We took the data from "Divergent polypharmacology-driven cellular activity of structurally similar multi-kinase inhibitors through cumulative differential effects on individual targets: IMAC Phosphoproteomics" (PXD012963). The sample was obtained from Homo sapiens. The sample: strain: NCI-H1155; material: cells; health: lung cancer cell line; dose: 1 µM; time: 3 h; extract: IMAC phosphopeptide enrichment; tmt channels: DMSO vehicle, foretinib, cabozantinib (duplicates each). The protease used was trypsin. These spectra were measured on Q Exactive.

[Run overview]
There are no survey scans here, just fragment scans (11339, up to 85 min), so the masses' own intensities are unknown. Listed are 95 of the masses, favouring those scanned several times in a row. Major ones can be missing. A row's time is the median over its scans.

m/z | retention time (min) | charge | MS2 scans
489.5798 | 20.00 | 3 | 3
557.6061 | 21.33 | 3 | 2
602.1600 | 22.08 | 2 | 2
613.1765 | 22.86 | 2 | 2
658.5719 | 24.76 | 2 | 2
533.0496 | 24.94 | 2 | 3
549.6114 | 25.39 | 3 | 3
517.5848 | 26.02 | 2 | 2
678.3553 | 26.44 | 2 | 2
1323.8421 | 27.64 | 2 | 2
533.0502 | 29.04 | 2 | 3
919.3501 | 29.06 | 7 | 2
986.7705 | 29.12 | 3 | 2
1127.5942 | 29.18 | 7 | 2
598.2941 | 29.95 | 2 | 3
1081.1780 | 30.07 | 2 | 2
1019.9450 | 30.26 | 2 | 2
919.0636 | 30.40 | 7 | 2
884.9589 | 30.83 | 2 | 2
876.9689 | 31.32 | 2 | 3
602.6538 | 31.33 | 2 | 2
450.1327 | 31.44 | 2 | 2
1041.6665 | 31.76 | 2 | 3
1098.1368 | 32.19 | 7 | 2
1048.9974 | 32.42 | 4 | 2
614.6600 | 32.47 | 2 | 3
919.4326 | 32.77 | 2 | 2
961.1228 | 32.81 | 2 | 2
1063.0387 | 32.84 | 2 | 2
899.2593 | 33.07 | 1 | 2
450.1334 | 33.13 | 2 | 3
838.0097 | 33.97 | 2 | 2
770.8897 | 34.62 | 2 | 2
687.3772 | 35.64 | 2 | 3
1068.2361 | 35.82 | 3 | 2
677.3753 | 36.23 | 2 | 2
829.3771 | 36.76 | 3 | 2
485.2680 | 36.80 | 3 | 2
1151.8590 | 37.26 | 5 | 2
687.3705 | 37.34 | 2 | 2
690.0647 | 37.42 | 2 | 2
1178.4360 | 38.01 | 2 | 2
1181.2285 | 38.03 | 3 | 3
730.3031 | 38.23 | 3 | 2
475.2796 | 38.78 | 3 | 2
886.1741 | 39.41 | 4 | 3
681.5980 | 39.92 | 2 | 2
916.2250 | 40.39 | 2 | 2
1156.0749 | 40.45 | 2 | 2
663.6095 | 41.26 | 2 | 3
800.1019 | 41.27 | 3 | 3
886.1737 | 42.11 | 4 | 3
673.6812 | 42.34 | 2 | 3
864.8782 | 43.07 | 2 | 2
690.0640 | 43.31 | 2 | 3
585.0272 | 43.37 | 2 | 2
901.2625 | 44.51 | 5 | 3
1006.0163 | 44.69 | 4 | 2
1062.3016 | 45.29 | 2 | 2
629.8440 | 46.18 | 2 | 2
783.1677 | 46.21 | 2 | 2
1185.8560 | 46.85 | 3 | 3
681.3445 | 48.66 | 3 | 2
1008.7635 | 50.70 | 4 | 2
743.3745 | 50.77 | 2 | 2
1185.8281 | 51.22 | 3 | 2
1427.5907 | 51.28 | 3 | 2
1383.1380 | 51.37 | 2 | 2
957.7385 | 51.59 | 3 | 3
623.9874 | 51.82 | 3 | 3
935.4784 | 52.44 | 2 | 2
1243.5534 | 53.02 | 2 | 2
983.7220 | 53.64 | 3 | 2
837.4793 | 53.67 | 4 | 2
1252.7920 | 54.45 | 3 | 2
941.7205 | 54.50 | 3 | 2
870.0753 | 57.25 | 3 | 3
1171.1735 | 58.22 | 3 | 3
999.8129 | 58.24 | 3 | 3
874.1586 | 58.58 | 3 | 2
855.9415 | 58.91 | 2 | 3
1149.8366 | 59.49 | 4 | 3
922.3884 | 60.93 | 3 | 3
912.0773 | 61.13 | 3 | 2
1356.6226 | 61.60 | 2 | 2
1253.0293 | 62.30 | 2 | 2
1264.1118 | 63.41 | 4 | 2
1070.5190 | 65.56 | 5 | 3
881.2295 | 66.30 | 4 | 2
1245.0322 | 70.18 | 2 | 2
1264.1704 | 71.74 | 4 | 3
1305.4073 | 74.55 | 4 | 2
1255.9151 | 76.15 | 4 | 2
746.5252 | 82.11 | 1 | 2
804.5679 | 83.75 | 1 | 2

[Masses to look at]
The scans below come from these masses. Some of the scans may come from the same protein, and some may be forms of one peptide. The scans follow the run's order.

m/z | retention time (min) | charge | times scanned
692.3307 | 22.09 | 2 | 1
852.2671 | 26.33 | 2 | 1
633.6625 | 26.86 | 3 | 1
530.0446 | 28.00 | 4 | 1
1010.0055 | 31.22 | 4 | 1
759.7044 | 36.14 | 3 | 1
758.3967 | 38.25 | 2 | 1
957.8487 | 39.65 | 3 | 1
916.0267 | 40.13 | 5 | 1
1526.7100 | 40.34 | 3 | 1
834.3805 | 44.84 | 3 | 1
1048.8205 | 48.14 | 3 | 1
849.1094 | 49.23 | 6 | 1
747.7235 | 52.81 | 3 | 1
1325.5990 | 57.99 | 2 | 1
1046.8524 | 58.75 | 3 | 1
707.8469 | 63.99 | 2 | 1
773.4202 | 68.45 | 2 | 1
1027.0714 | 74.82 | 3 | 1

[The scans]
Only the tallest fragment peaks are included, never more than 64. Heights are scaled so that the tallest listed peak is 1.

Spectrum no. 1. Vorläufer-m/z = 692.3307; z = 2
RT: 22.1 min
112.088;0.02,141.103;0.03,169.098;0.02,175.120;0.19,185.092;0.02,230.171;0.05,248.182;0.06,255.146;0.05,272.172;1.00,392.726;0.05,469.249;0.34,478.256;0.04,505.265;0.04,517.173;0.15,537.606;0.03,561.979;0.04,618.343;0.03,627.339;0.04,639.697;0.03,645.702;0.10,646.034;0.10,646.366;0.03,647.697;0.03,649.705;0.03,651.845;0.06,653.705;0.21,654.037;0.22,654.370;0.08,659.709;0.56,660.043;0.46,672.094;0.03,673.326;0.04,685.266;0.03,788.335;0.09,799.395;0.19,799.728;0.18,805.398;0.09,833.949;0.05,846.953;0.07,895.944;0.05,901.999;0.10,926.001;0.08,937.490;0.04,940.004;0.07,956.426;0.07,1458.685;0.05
Possible sequences: no confident match

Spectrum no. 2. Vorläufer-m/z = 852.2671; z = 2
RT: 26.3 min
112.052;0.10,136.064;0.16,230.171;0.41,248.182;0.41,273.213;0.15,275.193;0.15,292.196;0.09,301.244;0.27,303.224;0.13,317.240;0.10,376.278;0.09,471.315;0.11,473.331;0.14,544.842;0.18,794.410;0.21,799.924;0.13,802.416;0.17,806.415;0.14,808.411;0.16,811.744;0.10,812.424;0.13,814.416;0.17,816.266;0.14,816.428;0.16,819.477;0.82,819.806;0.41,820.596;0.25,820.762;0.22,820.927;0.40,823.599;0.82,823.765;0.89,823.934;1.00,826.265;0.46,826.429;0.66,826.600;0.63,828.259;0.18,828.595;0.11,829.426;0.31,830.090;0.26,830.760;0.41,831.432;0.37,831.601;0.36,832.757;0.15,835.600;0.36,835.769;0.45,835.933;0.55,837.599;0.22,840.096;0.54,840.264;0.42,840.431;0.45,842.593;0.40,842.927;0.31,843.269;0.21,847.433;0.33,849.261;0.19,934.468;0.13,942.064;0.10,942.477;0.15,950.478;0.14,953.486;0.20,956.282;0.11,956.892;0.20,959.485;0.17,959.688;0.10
Possible sequences: no reliable match

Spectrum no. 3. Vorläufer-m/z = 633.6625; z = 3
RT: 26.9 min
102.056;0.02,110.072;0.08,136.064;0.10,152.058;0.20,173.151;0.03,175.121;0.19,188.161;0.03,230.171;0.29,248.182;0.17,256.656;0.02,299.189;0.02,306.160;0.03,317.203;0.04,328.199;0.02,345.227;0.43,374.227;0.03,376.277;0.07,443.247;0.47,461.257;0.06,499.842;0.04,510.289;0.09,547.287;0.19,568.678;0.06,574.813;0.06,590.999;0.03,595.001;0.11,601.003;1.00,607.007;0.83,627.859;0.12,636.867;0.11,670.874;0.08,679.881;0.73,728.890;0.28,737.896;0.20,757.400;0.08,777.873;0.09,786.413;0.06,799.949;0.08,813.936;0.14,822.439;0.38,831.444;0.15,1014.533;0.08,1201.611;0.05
Possible sequences:
  (+229.16)-SGS(+79.97)PLEK(+229.16)DSDGLR, 0.99
Source protein: Eukaryotic translation initiation factor 4E transporter (EIF4ENIF1, Q9NRA8)
Peaks accounted for: y1 (175.12); y3 (345.23); y5 (547.29); y7^2 (510.29); y8^2 (574.81); y10^2 (679.88); b1 (317.20); b2 (374.23); b10^2 (777.87); y3-NH3 (328.20); y10-H2O^2 (670.87); b3-H3PO4 (443.25); b8-H3PO4^2 (627.86); b10-H3PO4^2 (728.89); b11-H3PO4^2 (757.40); precursor-H3PO4^3 (601.00); immonium E (102.06); whole tag (230.17)

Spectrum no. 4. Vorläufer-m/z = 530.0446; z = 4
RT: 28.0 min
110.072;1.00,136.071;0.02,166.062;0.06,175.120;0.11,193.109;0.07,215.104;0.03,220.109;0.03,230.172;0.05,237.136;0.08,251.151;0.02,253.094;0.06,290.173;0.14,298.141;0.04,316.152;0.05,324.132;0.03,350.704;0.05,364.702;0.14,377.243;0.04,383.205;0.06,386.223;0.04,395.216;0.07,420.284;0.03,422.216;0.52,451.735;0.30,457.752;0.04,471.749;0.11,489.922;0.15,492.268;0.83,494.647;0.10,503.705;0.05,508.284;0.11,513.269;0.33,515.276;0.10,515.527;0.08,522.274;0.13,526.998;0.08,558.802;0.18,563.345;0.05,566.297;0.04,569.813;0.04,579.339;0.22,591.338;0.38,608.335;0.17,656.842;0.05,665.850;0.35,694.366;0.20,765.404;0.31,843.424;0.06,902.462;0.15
Possible sequences: no peptide assigned

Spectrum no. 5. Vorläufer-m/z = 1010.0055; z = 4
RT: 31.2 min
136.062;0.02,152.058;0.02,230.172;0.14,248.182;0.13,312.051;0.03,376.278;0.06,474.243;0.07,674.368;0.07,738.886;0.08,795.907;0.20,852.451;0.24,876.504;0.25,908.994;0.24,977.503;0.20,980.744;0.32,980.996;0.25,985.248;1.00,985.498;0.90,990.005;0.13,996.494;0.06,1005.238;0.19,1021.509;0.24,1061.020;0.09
Possible sequences:
  (+229.16)-EDTQK(+229.16)ASEENLLSSSSVPSADRDSS(+79.97)PTTNSK(+229.16) at M+2, 0.35
  (+229.16)-EDTQK(+229.16)ASEENLLSSSSVPSADRDS(+79.97)SPTTNSK(+229.16) at M+2, 0.10
  (+229.16)-EDTQK(+229.16)ASEENLLSSSS(+79.97)VPSADRDSSPTTNSK(+229.16) at M+2, 0.10
  (+229.16)-EDTQK(+229.16)ASEENLLSSSSVPS(+79.97)ADRDSSPTTNSK(+229.16) at M+2, 0.10
Source protein: Eukaryotic translation initiation factor 4E transporter (EIF4ENIF1, Q9NRA8), if the peptide is right
Fragments explained for the leading candidate: y1 (376.28); y6 (876.50); b2 (474.24); b8^2 (674.37); b9^2 (738.89); b10^2 (795.91); b11^2 (852.45); b12^2 (908.99); y19-H3PO4^2 (1061.02); precursor-NH3^4 (1005.24); whole tag (230.17)

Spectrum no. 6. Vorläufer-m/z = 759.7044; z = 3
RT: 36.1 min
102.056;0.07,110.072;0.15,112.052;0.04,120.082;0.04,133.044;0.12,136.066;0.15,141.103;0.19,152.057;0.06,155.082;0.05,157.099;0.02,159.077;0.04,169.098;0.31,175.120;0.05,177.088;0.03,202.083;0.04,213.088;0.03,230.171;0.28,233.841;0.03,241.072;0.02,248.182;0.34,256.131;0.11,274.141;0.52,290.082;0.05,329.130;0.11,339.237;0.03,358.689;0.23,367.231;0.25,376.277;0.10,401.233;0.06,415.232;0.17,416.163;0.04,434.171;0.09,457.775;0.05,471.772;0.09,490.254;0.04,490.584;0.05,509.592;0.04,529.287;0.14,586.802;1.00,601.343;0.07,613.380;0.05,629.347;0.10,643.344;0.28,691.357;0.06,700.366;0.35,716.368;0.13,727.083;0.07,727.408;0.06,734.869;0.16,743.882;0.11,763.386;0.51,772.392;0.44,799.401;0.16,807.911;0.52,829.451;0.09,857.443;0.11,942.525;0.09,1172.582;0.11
Possible sequences:
  [+229.1629]-HPHDIIDDINSGAVEC[+58.0055]PAS, 0.90
Source protein: Large ribosomal subunit protein uL11 (RPL12, P30050)
Peaks accounted for: y2 (177.09); y3 (274.14); b1 (367.23); b3 (601.34); b4 (716.37); b4^2 (358.69); b5 (829.45); b5^2 (415.23); b6^2 (471.77); b7^2 (529.29); b8^2 (586.80); b9^2 (643.34); b10^2 (700.37); b11^2 (743.88); b12^2 (772.39); b13^2 (807.91); b14^2 (857.44); y2-H2O (159.08); y3-H2O (256.13); b10-H2O^2 (691.36); b11-H2O^2 (734.87); b12-H2O^2 (763.39); b13-NH3^2 (799.40); a1 (339.24); PA-CO internal (141.10); PA internal (169.10); NS internal (202.08); immonium E (102.06); immonium H (110.07); whole tag (230.17)

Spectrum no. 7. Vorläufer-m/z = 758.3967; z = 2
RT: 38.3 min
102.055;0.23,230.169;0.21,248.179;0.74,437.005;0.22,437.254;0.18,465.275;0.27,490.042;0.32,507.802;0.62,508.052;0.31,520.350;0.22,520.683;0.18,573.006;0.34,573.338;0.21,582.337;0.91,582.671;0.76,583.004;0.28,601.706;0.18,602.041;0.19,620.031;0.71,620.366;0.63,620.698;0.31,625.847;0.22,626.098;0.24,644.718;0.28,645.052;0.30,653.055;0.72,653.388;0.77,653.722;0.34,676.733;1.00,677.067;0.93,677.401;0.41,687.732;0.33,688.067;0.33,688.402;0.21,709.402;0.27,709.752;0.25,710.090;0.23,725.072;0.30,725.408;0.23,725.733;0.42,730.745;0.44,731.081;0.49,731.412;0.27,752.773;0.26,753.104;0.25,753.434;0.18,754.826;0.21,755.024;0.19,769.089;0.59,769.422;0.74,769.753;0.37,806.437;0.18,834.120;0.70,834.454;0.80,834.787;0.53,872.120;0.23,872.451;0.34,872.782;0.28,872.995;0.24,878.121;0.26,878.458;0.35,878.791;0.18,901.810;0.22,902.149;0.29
Possible sequences: no confident match

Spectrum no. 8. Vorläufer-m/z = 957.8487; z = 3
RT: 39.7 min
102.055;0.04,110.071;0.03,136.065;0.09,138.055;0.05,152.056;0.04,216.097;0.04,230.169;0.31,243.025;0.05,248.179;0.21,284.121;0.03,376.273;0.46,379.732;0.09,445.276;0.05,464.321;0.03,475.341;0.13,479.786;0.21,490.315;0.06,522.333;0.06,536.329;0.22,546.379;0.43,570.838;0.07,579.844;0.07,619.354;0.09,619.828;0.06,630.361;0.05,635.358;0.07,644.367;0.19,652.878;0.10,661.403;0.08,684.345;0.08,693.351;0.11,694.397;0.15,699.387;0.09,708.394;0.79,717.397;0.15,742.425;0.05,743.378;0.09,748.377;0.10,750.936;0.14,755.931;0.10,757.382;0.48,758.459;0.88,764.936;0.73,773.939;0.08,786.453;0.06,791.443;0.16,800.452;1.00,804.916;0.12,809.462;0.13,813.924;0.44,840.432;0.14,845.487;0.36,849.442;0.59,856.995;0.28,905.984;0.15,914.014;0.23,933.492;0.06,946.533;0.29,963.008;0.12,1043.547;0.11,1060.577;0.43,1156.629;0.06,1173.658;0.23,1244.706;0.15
Possible sequences:
  (+229.16)-TK(+229.16)SNS(+79.97)LSEQLAINTSPDAVK(+229.16) at M+1, 0.85
  (+229.16)-T(+79.97)K(+229.16)SNSLSEQLAINTSPDAVK(+229.16) at M+1, 0.10
Source protein: FK506-binding protein 15 (FKBP15, Q5T1M5)
Fragments explained for the leading candidate: y1 (376.27); y2 (475.34); y3 (546.38); y4 (661.40); y5 (758.46); y5^2 (379.73); y6 (845.49); y7 (946.53); y8 (1060.58); y9 (1173.66); y10 (1244.71); b4^2 (445.28); b8^2 (693.35); b9^2 (757.38); b10^2 (813.92); b11^2 (849.44); b12^2 (905.98); b13^2 (963.01); y8-NH3 (1043.55); y9-NH3 (1156.63); b5-H3PO4^2 (479.79); b6-H3PO4^2 (536.33); b7-H3PO4^2 (579.84); b7-H2O^2 (619.83); b8-H3PO4^2 (644.37); b8-H2O^2 (684.35); b9-H3PO4^2 (708.39); b9-H2O^2 (748.38); b10-H3PO4^2 (764.94); b10-H2O^2 (804.92); b11-H3PO4^2 (800.45); b11-H2O^2 (840.43); b12-H3PO4^2 (857.00); b13-H3PO4^2 (914.01); NT internal (216.10); PDA internal (284.12); immonium E (102.06); whole tag (230.17)

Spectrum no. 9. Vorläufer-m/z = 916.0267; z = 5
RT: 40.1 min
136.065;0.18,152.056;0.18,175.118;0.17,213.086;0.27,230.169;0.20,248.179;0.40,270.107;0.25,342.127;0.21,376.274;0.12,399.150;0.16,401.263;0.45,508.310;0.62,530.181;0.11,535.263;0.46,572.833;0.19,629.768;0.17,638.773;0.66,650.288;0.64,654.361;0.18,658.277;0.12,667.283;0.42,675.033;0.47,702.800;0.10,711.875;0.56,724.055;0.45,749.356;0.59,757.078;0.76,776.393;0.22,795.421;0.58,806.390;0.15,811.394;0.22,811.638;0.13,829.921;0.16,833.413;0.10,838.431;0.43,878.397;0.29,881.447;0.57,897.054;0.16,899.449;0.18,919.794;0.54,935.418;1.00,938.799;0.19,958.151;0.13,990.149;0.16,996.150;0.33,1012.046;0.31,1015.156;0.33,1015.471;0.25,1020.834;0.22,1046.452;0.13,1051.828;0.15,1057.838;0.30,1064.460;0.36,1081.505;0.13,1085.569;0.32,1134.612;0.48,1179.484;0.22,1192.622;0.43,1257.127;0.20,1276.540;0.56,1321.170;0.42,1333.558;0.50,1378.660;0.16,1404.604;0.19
Possible sequences:
  [+229.1629]-K[+229.1629]VDVDEYDENK[+229.1629]FVDEEDGGDGQAGPDEGEVDSC[+58.0055]LR, 0.90
Source protein: Actin-related protein 2/3 complex subunit 5 (ARPC5, O15511)
Peaks accounted for: y1 (175.12); b3^2 (401.26); b5^2 (508.31); b6^2 (572.83); b7^2 (654.36); b8^2 (711.88); b9^2 (776.39); b10^2 (833.41); b11^2 (1012.05); b11^3 (675.03); b12^2 (1085.57); b12^3 (724.06); b13^3 (757.08); b14^2 (1192.62); b14^3 (795.42); b15^2 (1257.13); b15^3 (838.43); b16^3 (881.45); b17^3 (919.79); b18^3 (938.80); b20^3 (996.15); b21^3 (1015.16); b22^3 (1057.84); b23^3 (1081.51); PD internal (213.09); GPD internal (270.11); PDE internal (342.13); GPDE internal (399.15); whole tag (230.17)

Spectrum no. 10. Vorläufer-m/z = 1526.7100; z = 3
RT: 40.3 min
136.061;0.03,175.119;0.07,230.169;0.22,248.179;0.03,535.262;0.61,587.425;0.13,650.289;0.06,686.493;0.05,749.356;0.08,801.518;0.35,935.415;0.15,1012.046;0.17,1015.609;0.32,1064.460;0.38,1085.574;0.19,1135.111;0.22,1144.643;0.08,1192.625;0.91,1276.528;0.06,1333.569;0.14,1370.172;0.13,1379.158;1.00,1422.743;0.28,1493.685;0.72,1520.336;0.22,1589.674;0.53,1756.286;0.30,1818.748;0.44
Possible sequences:
  [+229.1629]-K[+229.1629]VDVDEYDENK[+229.1629]FVDEEDGGDGQAGPDEGEVDSC[+58.0055]LR at M+2, 0.85
Source protein: Actin-related protein 2/3 complex subunit 5 (ARPC5, O15511)
Peaks accounted for: y1 (175.12); b1 (587.43); b2 (686.49); b3 (801.52); b5 (1015.61); b8 (1422.74); b11^2 (1012.05); b12^2 (1085.57); b13^2 (1135.11); b14^2 (1192.63); b17-H2O^2 (1370.17); whole tag (230.17)

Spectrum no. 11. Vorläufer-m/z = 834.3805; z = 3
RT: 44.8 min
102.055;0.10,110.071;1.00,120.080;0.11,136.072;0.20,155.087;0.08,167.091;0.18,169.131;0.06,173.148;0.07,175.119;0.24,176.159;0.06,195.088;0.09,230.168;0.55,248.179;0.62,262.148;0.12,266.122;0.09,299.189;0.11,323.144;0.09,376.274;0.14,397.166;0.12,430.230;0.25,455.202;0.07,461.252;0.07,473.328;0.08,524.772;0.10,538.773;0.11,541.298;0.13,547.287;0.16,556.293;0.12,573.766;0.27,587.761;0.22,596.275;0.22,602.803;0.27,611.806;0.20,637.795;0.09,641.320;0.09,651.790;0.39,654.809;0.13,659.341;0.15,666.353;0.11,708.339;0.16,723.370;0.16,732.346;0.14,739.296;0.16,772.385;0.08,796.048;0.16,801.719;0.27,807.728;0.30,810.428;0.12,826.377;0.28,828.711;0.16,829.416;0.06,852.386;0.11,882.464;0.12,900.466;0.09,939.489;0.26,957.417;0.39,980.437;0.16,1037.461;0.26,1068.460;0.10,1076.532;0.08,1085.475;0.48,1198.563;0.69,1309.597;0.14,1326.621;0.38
Possible sequences:
  [+229.1629]-S[+79.9663]MPNLGAGHQLQMC[+58.0055]YQISR, 0.90
Source protein: Adhesion G protein-coupled receptor L2 (ADGRL2, O95490)
Peaks accounted for: y1 (175.12); y2 (262.15); y5 (666.35); b1 (397.17); b4 (739.30); b5 (852.39); b7 (980.44); b8 (1037.46); b9^2 (587.76); b10^2 (651.79); b11^2 (708.34); y8-H2O (1068.46); y10-H2O (1309.60); b2-H3PO4 (430.23); b4-H3PO4 (641.32); b7-H3PO4 (882.46); b8-H3PO4 (939.49); b9-H3PO4 (1076.53); b9-H3PO4^2 (538.77); b10-H3PO4^2 (602.80); b11-H3PO4^2 (659.34); b12-H3PO4^2 (723.37); precursor-H3PO4^3 (801.72); precursor-NH3^3 (828.71); GH-CO internal (167.09); GH internal (195.09); HQ internal (266.12); GHQ internal (323.14); immonium H (110.07); whole tag (230.17)

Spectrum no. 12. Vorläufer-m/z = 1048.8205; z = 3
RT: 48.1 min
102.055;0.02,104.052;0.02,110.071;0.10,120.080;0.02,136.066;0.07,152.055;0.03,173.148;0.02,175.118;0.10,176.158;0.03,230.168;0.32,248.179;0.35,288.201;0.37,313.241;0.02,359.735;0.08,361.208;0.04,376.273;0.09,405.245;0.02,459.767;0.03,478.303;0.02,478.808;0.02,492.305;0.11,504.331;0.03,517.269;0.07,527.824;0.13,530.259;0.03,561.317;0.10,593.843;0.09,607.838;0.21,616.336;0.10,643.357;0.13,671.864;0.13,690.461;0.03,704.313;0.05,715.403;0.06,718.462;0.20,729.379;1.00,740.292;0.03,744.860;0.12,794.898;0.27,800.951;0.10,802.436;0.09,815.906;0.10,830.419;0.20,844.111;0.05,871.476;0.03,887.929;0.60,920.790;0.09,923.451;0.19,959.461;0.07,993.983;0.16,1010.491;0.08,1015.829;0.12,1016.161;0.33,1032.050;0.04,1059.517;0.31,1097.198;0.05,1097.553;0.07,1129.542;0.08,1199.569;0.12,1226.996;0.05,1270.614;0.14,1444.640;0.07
Possible sequences:
  [+229.1629]-MK[+229.1629]PPAAC[+58.0055]AGDMADAAS[+79.9663]PC[+58.0055]SVVNDLR, 0.90
Source protein: Thimet oligopeptidase (THOP1, P52888)
Peaks accounted for: y1 (175.12); y2 (288.20); y4 (517.27); y5 (616.34); y6 (715.40); y7 (802.44); b1 (361.21); b2 (718.46); b2^2 (359.74); b5^2 (492.31); b6^2 (527.82); b15^2 (959.46); immonium M (104.05); whole tag (230.17)

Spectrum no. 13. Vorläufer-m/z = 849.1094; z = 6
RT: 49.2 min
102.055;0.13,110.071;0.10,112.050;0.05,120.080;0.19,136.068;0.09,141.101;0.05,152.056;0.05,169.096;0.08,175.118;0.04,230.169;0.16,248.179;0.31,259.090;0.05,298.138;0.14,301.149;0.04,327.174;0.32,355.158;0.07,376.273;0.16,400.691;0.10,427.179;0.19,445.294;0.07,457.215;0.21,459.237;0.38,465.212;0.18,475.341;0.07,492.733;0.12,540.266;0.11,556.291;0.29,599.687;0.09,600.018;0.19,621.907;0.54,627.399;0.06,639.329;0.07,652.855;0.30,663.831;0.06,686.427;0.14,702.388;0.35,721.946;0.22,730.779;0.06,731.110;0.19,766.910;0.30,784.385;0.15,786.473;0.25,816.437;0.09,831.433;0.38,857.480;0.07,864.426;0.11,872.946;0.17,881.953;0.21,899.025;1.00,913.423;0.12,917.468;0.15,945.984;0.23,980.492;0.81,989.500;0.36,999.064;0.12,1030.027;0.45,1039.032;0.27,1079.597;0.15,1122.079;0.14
Possible sequences:
  (+229.16)-TEEQK(+229.16)TEVEETAGSVPAEELVEMDAEPQEAEPAK(+229.16)ELVK(+229.16) at M+3, 0.90
Source protein: A-kinase anchor protein 12 (AKAP12, Q02952)
Peaks accounted for: y1 (376.27); y2 (475.34); y7^2 (621.91); y8^2 (686.43); y9^2 (721.95); y10^2 (786.47); y12^2 (899.03); y12^3 (599.69); y14^2 (999.06); b7^2 (652.86); b8^2 (702.39); b9^2 (766.91); b10^2 (831.43); b11^2 (881.95); b12^2 (917.47); b13^2 (945.98); b14^2 (989.50); b15^2 (1039.03); b11-H2O^2 (872.95); b14-H2O^2 (980.49); b15-H2O^2 (1030.03); PA-CO internal (141.10); PA internal (169.10); EE internal (259.09); PAE internal (298.14); EPQ internal (355.16); PAEE internal (427.18); PAEEL internal (540.27); PAEELV internal (639.33); immonium E (102.06); whole tag (230.17); y12^3 iso1 (600.02)

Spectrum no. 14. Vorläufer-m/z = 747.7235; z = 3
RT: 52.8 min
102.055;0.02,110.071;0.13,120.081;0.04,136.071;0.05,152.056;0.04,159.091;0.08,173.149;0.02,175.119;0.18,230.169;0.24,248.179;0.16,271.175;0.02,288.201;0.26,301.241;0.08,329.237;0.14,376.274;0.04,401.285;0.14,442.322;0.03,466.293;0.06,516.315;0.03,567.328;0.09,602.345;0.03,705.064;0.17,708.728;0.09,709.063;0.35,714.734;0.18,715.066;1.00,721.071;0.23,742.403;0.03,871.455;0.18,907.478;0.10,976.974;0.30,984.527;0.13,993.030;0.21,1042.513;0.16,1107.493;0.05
Possible sequences:
  (+229.16)-VHFEESS(+79.97)K(+229.16)LEDLLR at M+1, 0.55
  (+229.16)-VHFEES(+79.97)SK(+229.16)LEDLLR at M+1, 0.40
Source protein: X-ray repair cross-complementing protein 6 (XRCC6, P12956)
Fragments explained for the leading candidate: y1 (175.12); y2 (288.20); y3 (401.29); y4 (516.32); b1 (329.24); b2 (466.29); b4 (742.40); b5 (871.46); b12^2 (976.97); y2-NH3 (271.18); y13-H3PO4^2 (907.48); b13-H3PO4^2 (984.53); a1 (301.24); precursor-H3PO4^3 (714.73); immonium E (102.06); immonium H (110.07); immonium F (120.08); whole tag (230.17); precursor-H3PO4^3 iso1 (715.07)

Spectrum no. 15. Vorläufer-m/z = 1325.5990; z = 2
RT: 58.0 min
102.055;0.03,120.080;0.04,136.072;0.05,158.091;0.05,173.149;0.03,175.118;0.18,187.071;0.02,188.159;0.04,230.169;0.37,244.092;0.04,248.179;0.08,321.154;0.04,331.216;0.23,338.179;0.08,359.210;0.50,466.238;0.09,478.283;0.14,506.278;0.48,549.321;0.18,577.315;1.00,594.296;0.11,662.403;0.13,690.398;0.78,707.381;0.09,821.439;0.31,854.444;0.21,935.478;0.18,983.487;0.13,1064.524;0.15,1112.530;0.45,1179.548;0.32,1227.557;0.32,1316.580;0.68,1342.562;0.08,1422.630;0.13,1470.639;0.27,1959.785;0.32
Possible sequences:
  (+229.16)-EFAIMNEDQDDEEFLQQYR at M+1, 0.99
Source protein: Phosducin-like protein (PDCL, Q13371)
Peaks accounted for: y1 (175.12); y2 (338.18); y3 (466.24); y4 (594.30); y5 (707.38); y6 (854.44); y7 (983.49); y8 (1112.53); y9 (1227.56); y11 (1470.64); y15 (1959.79); b1 (359.21); b2 (506.28); b3 (577.32); b4 (690.40); b5 (821.44); b6 (935.48); b7 (1064.52); b8 (1179.55); b10 (1422.63); y1-NH3 (158.09); y2-NH3 (321.15); a1 (331.22); a2 (478.28); a3 (549.32); a4 (662.40); precursor-NH3^2 (1316.58); NE internal (244.09); immonium E (102.06); immonium F (120.08); immonium Y (136.07); whole tag (230.17)

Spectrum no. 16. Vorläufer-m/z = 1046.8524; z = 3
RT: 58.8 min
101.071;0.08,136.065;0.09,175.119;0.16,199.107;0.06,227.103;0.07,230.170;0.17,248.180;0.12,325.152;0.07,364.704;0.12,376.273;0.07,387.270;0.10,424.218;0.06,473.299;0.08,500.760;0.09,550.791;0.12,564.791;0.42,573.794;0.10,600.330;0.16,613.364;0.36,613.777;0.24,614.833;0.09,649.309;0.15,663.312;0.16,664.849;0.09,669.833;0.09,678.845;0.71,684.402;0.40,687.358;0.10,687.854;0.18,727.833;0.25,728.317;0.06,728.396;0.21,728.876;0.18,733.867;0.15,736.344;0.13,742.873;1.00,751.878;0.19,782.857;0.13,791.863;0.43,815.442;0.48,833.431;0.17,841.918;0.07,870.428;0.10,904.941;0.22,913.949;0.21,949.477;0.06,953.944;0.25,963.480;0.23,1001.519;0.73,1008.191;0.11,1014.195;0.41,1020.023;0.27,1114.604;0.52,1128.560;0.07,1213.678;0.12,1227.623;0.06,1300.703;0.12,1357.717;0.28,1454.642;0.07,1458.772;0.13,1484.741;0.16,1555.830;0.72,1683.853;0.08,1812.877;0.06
Possible sequences:
  (+229.16)-SRWS(+79.97)GSQQVEQPTGSVLWMAPEVIR at M+1, 0.75
  (+229.16)-S(+79.97)RWSGSQQVEQPTGSVLWMAPEVIR at M+1, 0.15
  (+229.16)-SRWSGS(+79.97)QQVEQPTGSVLWMAPEVIR at M+1, 0.05
Source protein: RAF proto-oncogene serine/threonine-protein kinase (RAF1, P04049)
Fragments explained for the leading candidate: y1 (175.12); y3 (387.27); y5 (613.36); y6 (684.40); y7 (815.44); y8 (1001.52); y9 (1114.60); y10 (1213.68); y11 (1300.70); y12 (1357.72); y13 (1458.77); y14 (1555.83); b2 (473.30); b8^2 (613.78); b9^2 (663.31); b10^2 (727.83); b11^2 (791.86); b4-H3PO4 (728.40); b4-H3PO4^2 (364.70); b7-H3PO4^2 (500.76); b8-H3PO4^2 (564.79); b10-H3PO4^2 (678.85); b11-H3PO4 (1484.74); b11-H3PO4^2 (742.87); b11-H2O^2 (782.86); b13-H3PO4^2 (841.92); b14-H3PO4^2 (870.43); b15-H3PO4^2 (913.95); b16-H3PO4^2 (963.48); b17-H3PO4^2 (1020.02); PT internal (199.11); PE internal (227.10); immonium Q (101.07); whole tag (230.17)

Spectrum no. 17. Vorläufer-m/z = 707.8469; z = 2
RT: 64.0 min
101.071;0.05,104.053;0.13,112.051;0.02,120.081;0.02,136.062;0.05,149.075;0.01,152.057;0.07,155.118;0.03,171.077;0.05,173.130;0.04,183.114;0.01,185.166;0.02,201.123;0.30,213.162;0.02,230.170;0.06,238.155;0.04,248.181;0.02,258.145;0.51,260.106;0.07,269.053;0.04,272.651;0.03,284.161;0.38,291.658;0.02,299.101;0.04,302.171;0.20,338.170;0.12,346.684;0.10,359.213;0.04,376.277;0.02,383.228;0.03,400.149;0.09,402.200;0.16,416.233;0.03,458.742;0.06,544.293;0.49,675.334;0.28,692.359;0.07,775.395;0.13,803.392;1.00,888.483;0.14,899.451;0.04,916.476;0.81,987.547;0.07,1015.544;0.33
Possible sequences:
  (+229.16)-EGQMQLVTS(+79.97)L, 0.99
Source protein: Adhesion G protein-coupled receptor L2 (ADGRL2, O95490)
Peaks accounted for: y2 (299.10); y3 (400.15); b1 (359.21); b2 (416.23); b3 (544.29); b4 (675.33); b5 (803.39); b6 (916.48); b7 (1015.54); y2-H3PO4 (201.12); y3-H3PO4 (302.17); b6-NH3 (899.45); a5 (775.40); a6 (888.48); a7 (987.55); LV-CO internal (185.17); LV internal (213.16); QM internal (260.11); TS(+79.97) internal (269.05); immonium Q (101.07); immonium M (104.05); whole tag (230.17)

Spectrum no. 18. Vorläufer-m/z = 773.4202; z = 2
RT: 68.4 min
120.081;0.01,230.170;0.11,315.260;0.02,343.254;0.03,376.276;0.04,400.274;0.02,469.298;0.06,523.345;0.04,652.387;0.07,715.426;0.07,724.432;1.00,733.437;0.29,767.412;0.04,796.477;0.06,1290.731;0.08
Possible sequences:
  (+229.16)-LGS(+79.97)LVDEFK(+229.16), 0.99
Source protein: X-ray repair cross-complementing protein 6 (XRCC6, P12956)
Peaks accounted for: y1 (376.28); y2 (523.35); y3 (652.39); y4 (767.41); b1 (343.25); b2 (400.27); b3-H3PO4 (469.30); b6-H3PO4 (796.48); a1 (315.26); precursor-H3PO4^2 (724.43); immonium F (120.08); whole tag (230.17)

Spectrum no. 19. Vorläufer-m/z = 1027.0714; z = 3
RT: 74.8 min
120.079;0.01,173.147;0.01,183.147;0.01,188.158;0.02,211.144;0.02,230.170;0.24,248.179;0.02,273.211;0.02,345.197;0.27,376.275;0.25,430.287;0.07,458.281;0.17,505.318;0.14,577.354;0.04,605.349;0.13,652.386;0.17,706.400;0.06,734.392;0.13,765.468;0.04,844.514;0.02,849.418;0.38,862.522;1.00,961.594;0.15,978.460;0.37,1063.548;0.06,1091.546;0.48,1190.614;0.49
Possible sequences: no peptide assigned

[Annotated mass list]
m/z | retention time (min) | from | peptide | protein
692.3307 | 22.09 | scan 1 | not assigned | -
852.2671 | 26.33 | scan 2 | not assigned | -
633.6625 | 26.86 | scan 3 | (+229.16)-SGS(+79.97)PLEK(+229.16)DSDGLR | EIF4ENIF1
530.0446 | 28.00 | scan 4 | not assigned | -
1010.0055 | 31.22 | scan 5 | (+229.16)-EDTQK(+229.16)ASEENLLSSSSVPSADRDSS(+79.97)PTTNSK(+229.16) at M+2 (only a guess) | EIF4ENIF1, if the peptide is right
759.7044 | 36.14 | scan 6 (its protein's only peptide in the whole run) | [+229.1629]-HPHDIIDDINSGAVEC[+58.0055]PAS | RPL12 (rests on one peptide)
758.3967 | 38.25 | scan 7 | not assigned | -
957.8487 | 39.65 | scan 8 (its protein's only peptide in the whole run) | (+229.16)-TK(+229.16)SNS(+79.97)LSEQLAINTSPDAVK(+229.16) at M+1 (site uncertain) | FKBP15 (rests on one peptide)
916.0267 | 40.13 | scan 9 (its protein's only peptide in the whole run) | [+229.1629]-K[+229.1629]VDVDEYDENK[+229.1629]FVDEEDGGDGQAGPDEGEVDSC[+58.0055]LR | ARPC5 (rests on one peptide)
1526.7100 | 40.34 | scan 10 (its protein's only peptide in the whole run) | [+229.1629]-K[+229.1629]VDVDEYDENK[+229.1629]FVDEEDGGDGQAGPDEGEVDSC[+58.0055]LR at M+2 | ARPC5 (rests on one peptide)
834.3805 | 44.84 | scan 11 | [+229.1629]-S[+79.9663]MPNLGAGHQLQMC[+58.0055]YQISR | ADGRL2
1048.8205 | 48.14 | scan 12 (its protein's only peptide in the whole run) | [+229.1629]-MK[+229.1629]PPAAC[+58.0055]AGDMADAAS[+79.9663]PC[+58.0055]SVVNDLR | THOP1 (rests on one peptide)
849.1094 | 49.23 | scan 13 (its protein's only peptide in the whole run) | (+229.16)-TEEQK(+229.16)TEVEETAGSVPAEELVEMDAEPQEAEPAK(+229.16)ELVK(+229.16) at M+3 | AKAP12 (rests on one peptide)
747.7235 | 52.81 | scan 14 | (+229.16)-VHFEESS(+79.97)K(+229.16)LEDLLR at M+1 (site uncertain) | XRCC6
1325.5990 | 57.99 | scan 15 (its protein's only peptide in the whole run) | (+229.16)-EFAIMNEDQDDEEFLQQYR at M+1 | PDCL (rests on one peptide)
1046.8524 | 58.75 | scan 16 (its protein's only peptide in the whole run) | (+229.16)-SRWS(+79.97)GSQQVEQPTGSVLWMAPEVIR at M+1 (site uncertain) | RAF1 (rests on one peptide)
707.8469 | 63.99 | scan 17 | (+229.16)-EGQMQLVTS(+79.97)L | ADGRL2
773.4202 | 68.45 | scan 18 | (+229.16)-LGS(+79.97)LVDEFK(+229.16) | XRCC6
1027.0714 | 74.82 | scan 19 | not assigned | -

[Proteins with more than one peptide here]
- Scans 11 and 17: 2 peptides of Adhesion G protein-coupled receptor L2 (ADGRL2, O95490). These scans cover residues 1409-1427 and 1450-1459 of its 1459 residues.
- Scans 14 and 18: 2 peptides of X-ray repair cross-complementing protein 6 (XRCC6, P12956). These scans cover residues 231-244 and 518-526 of its 609 residues.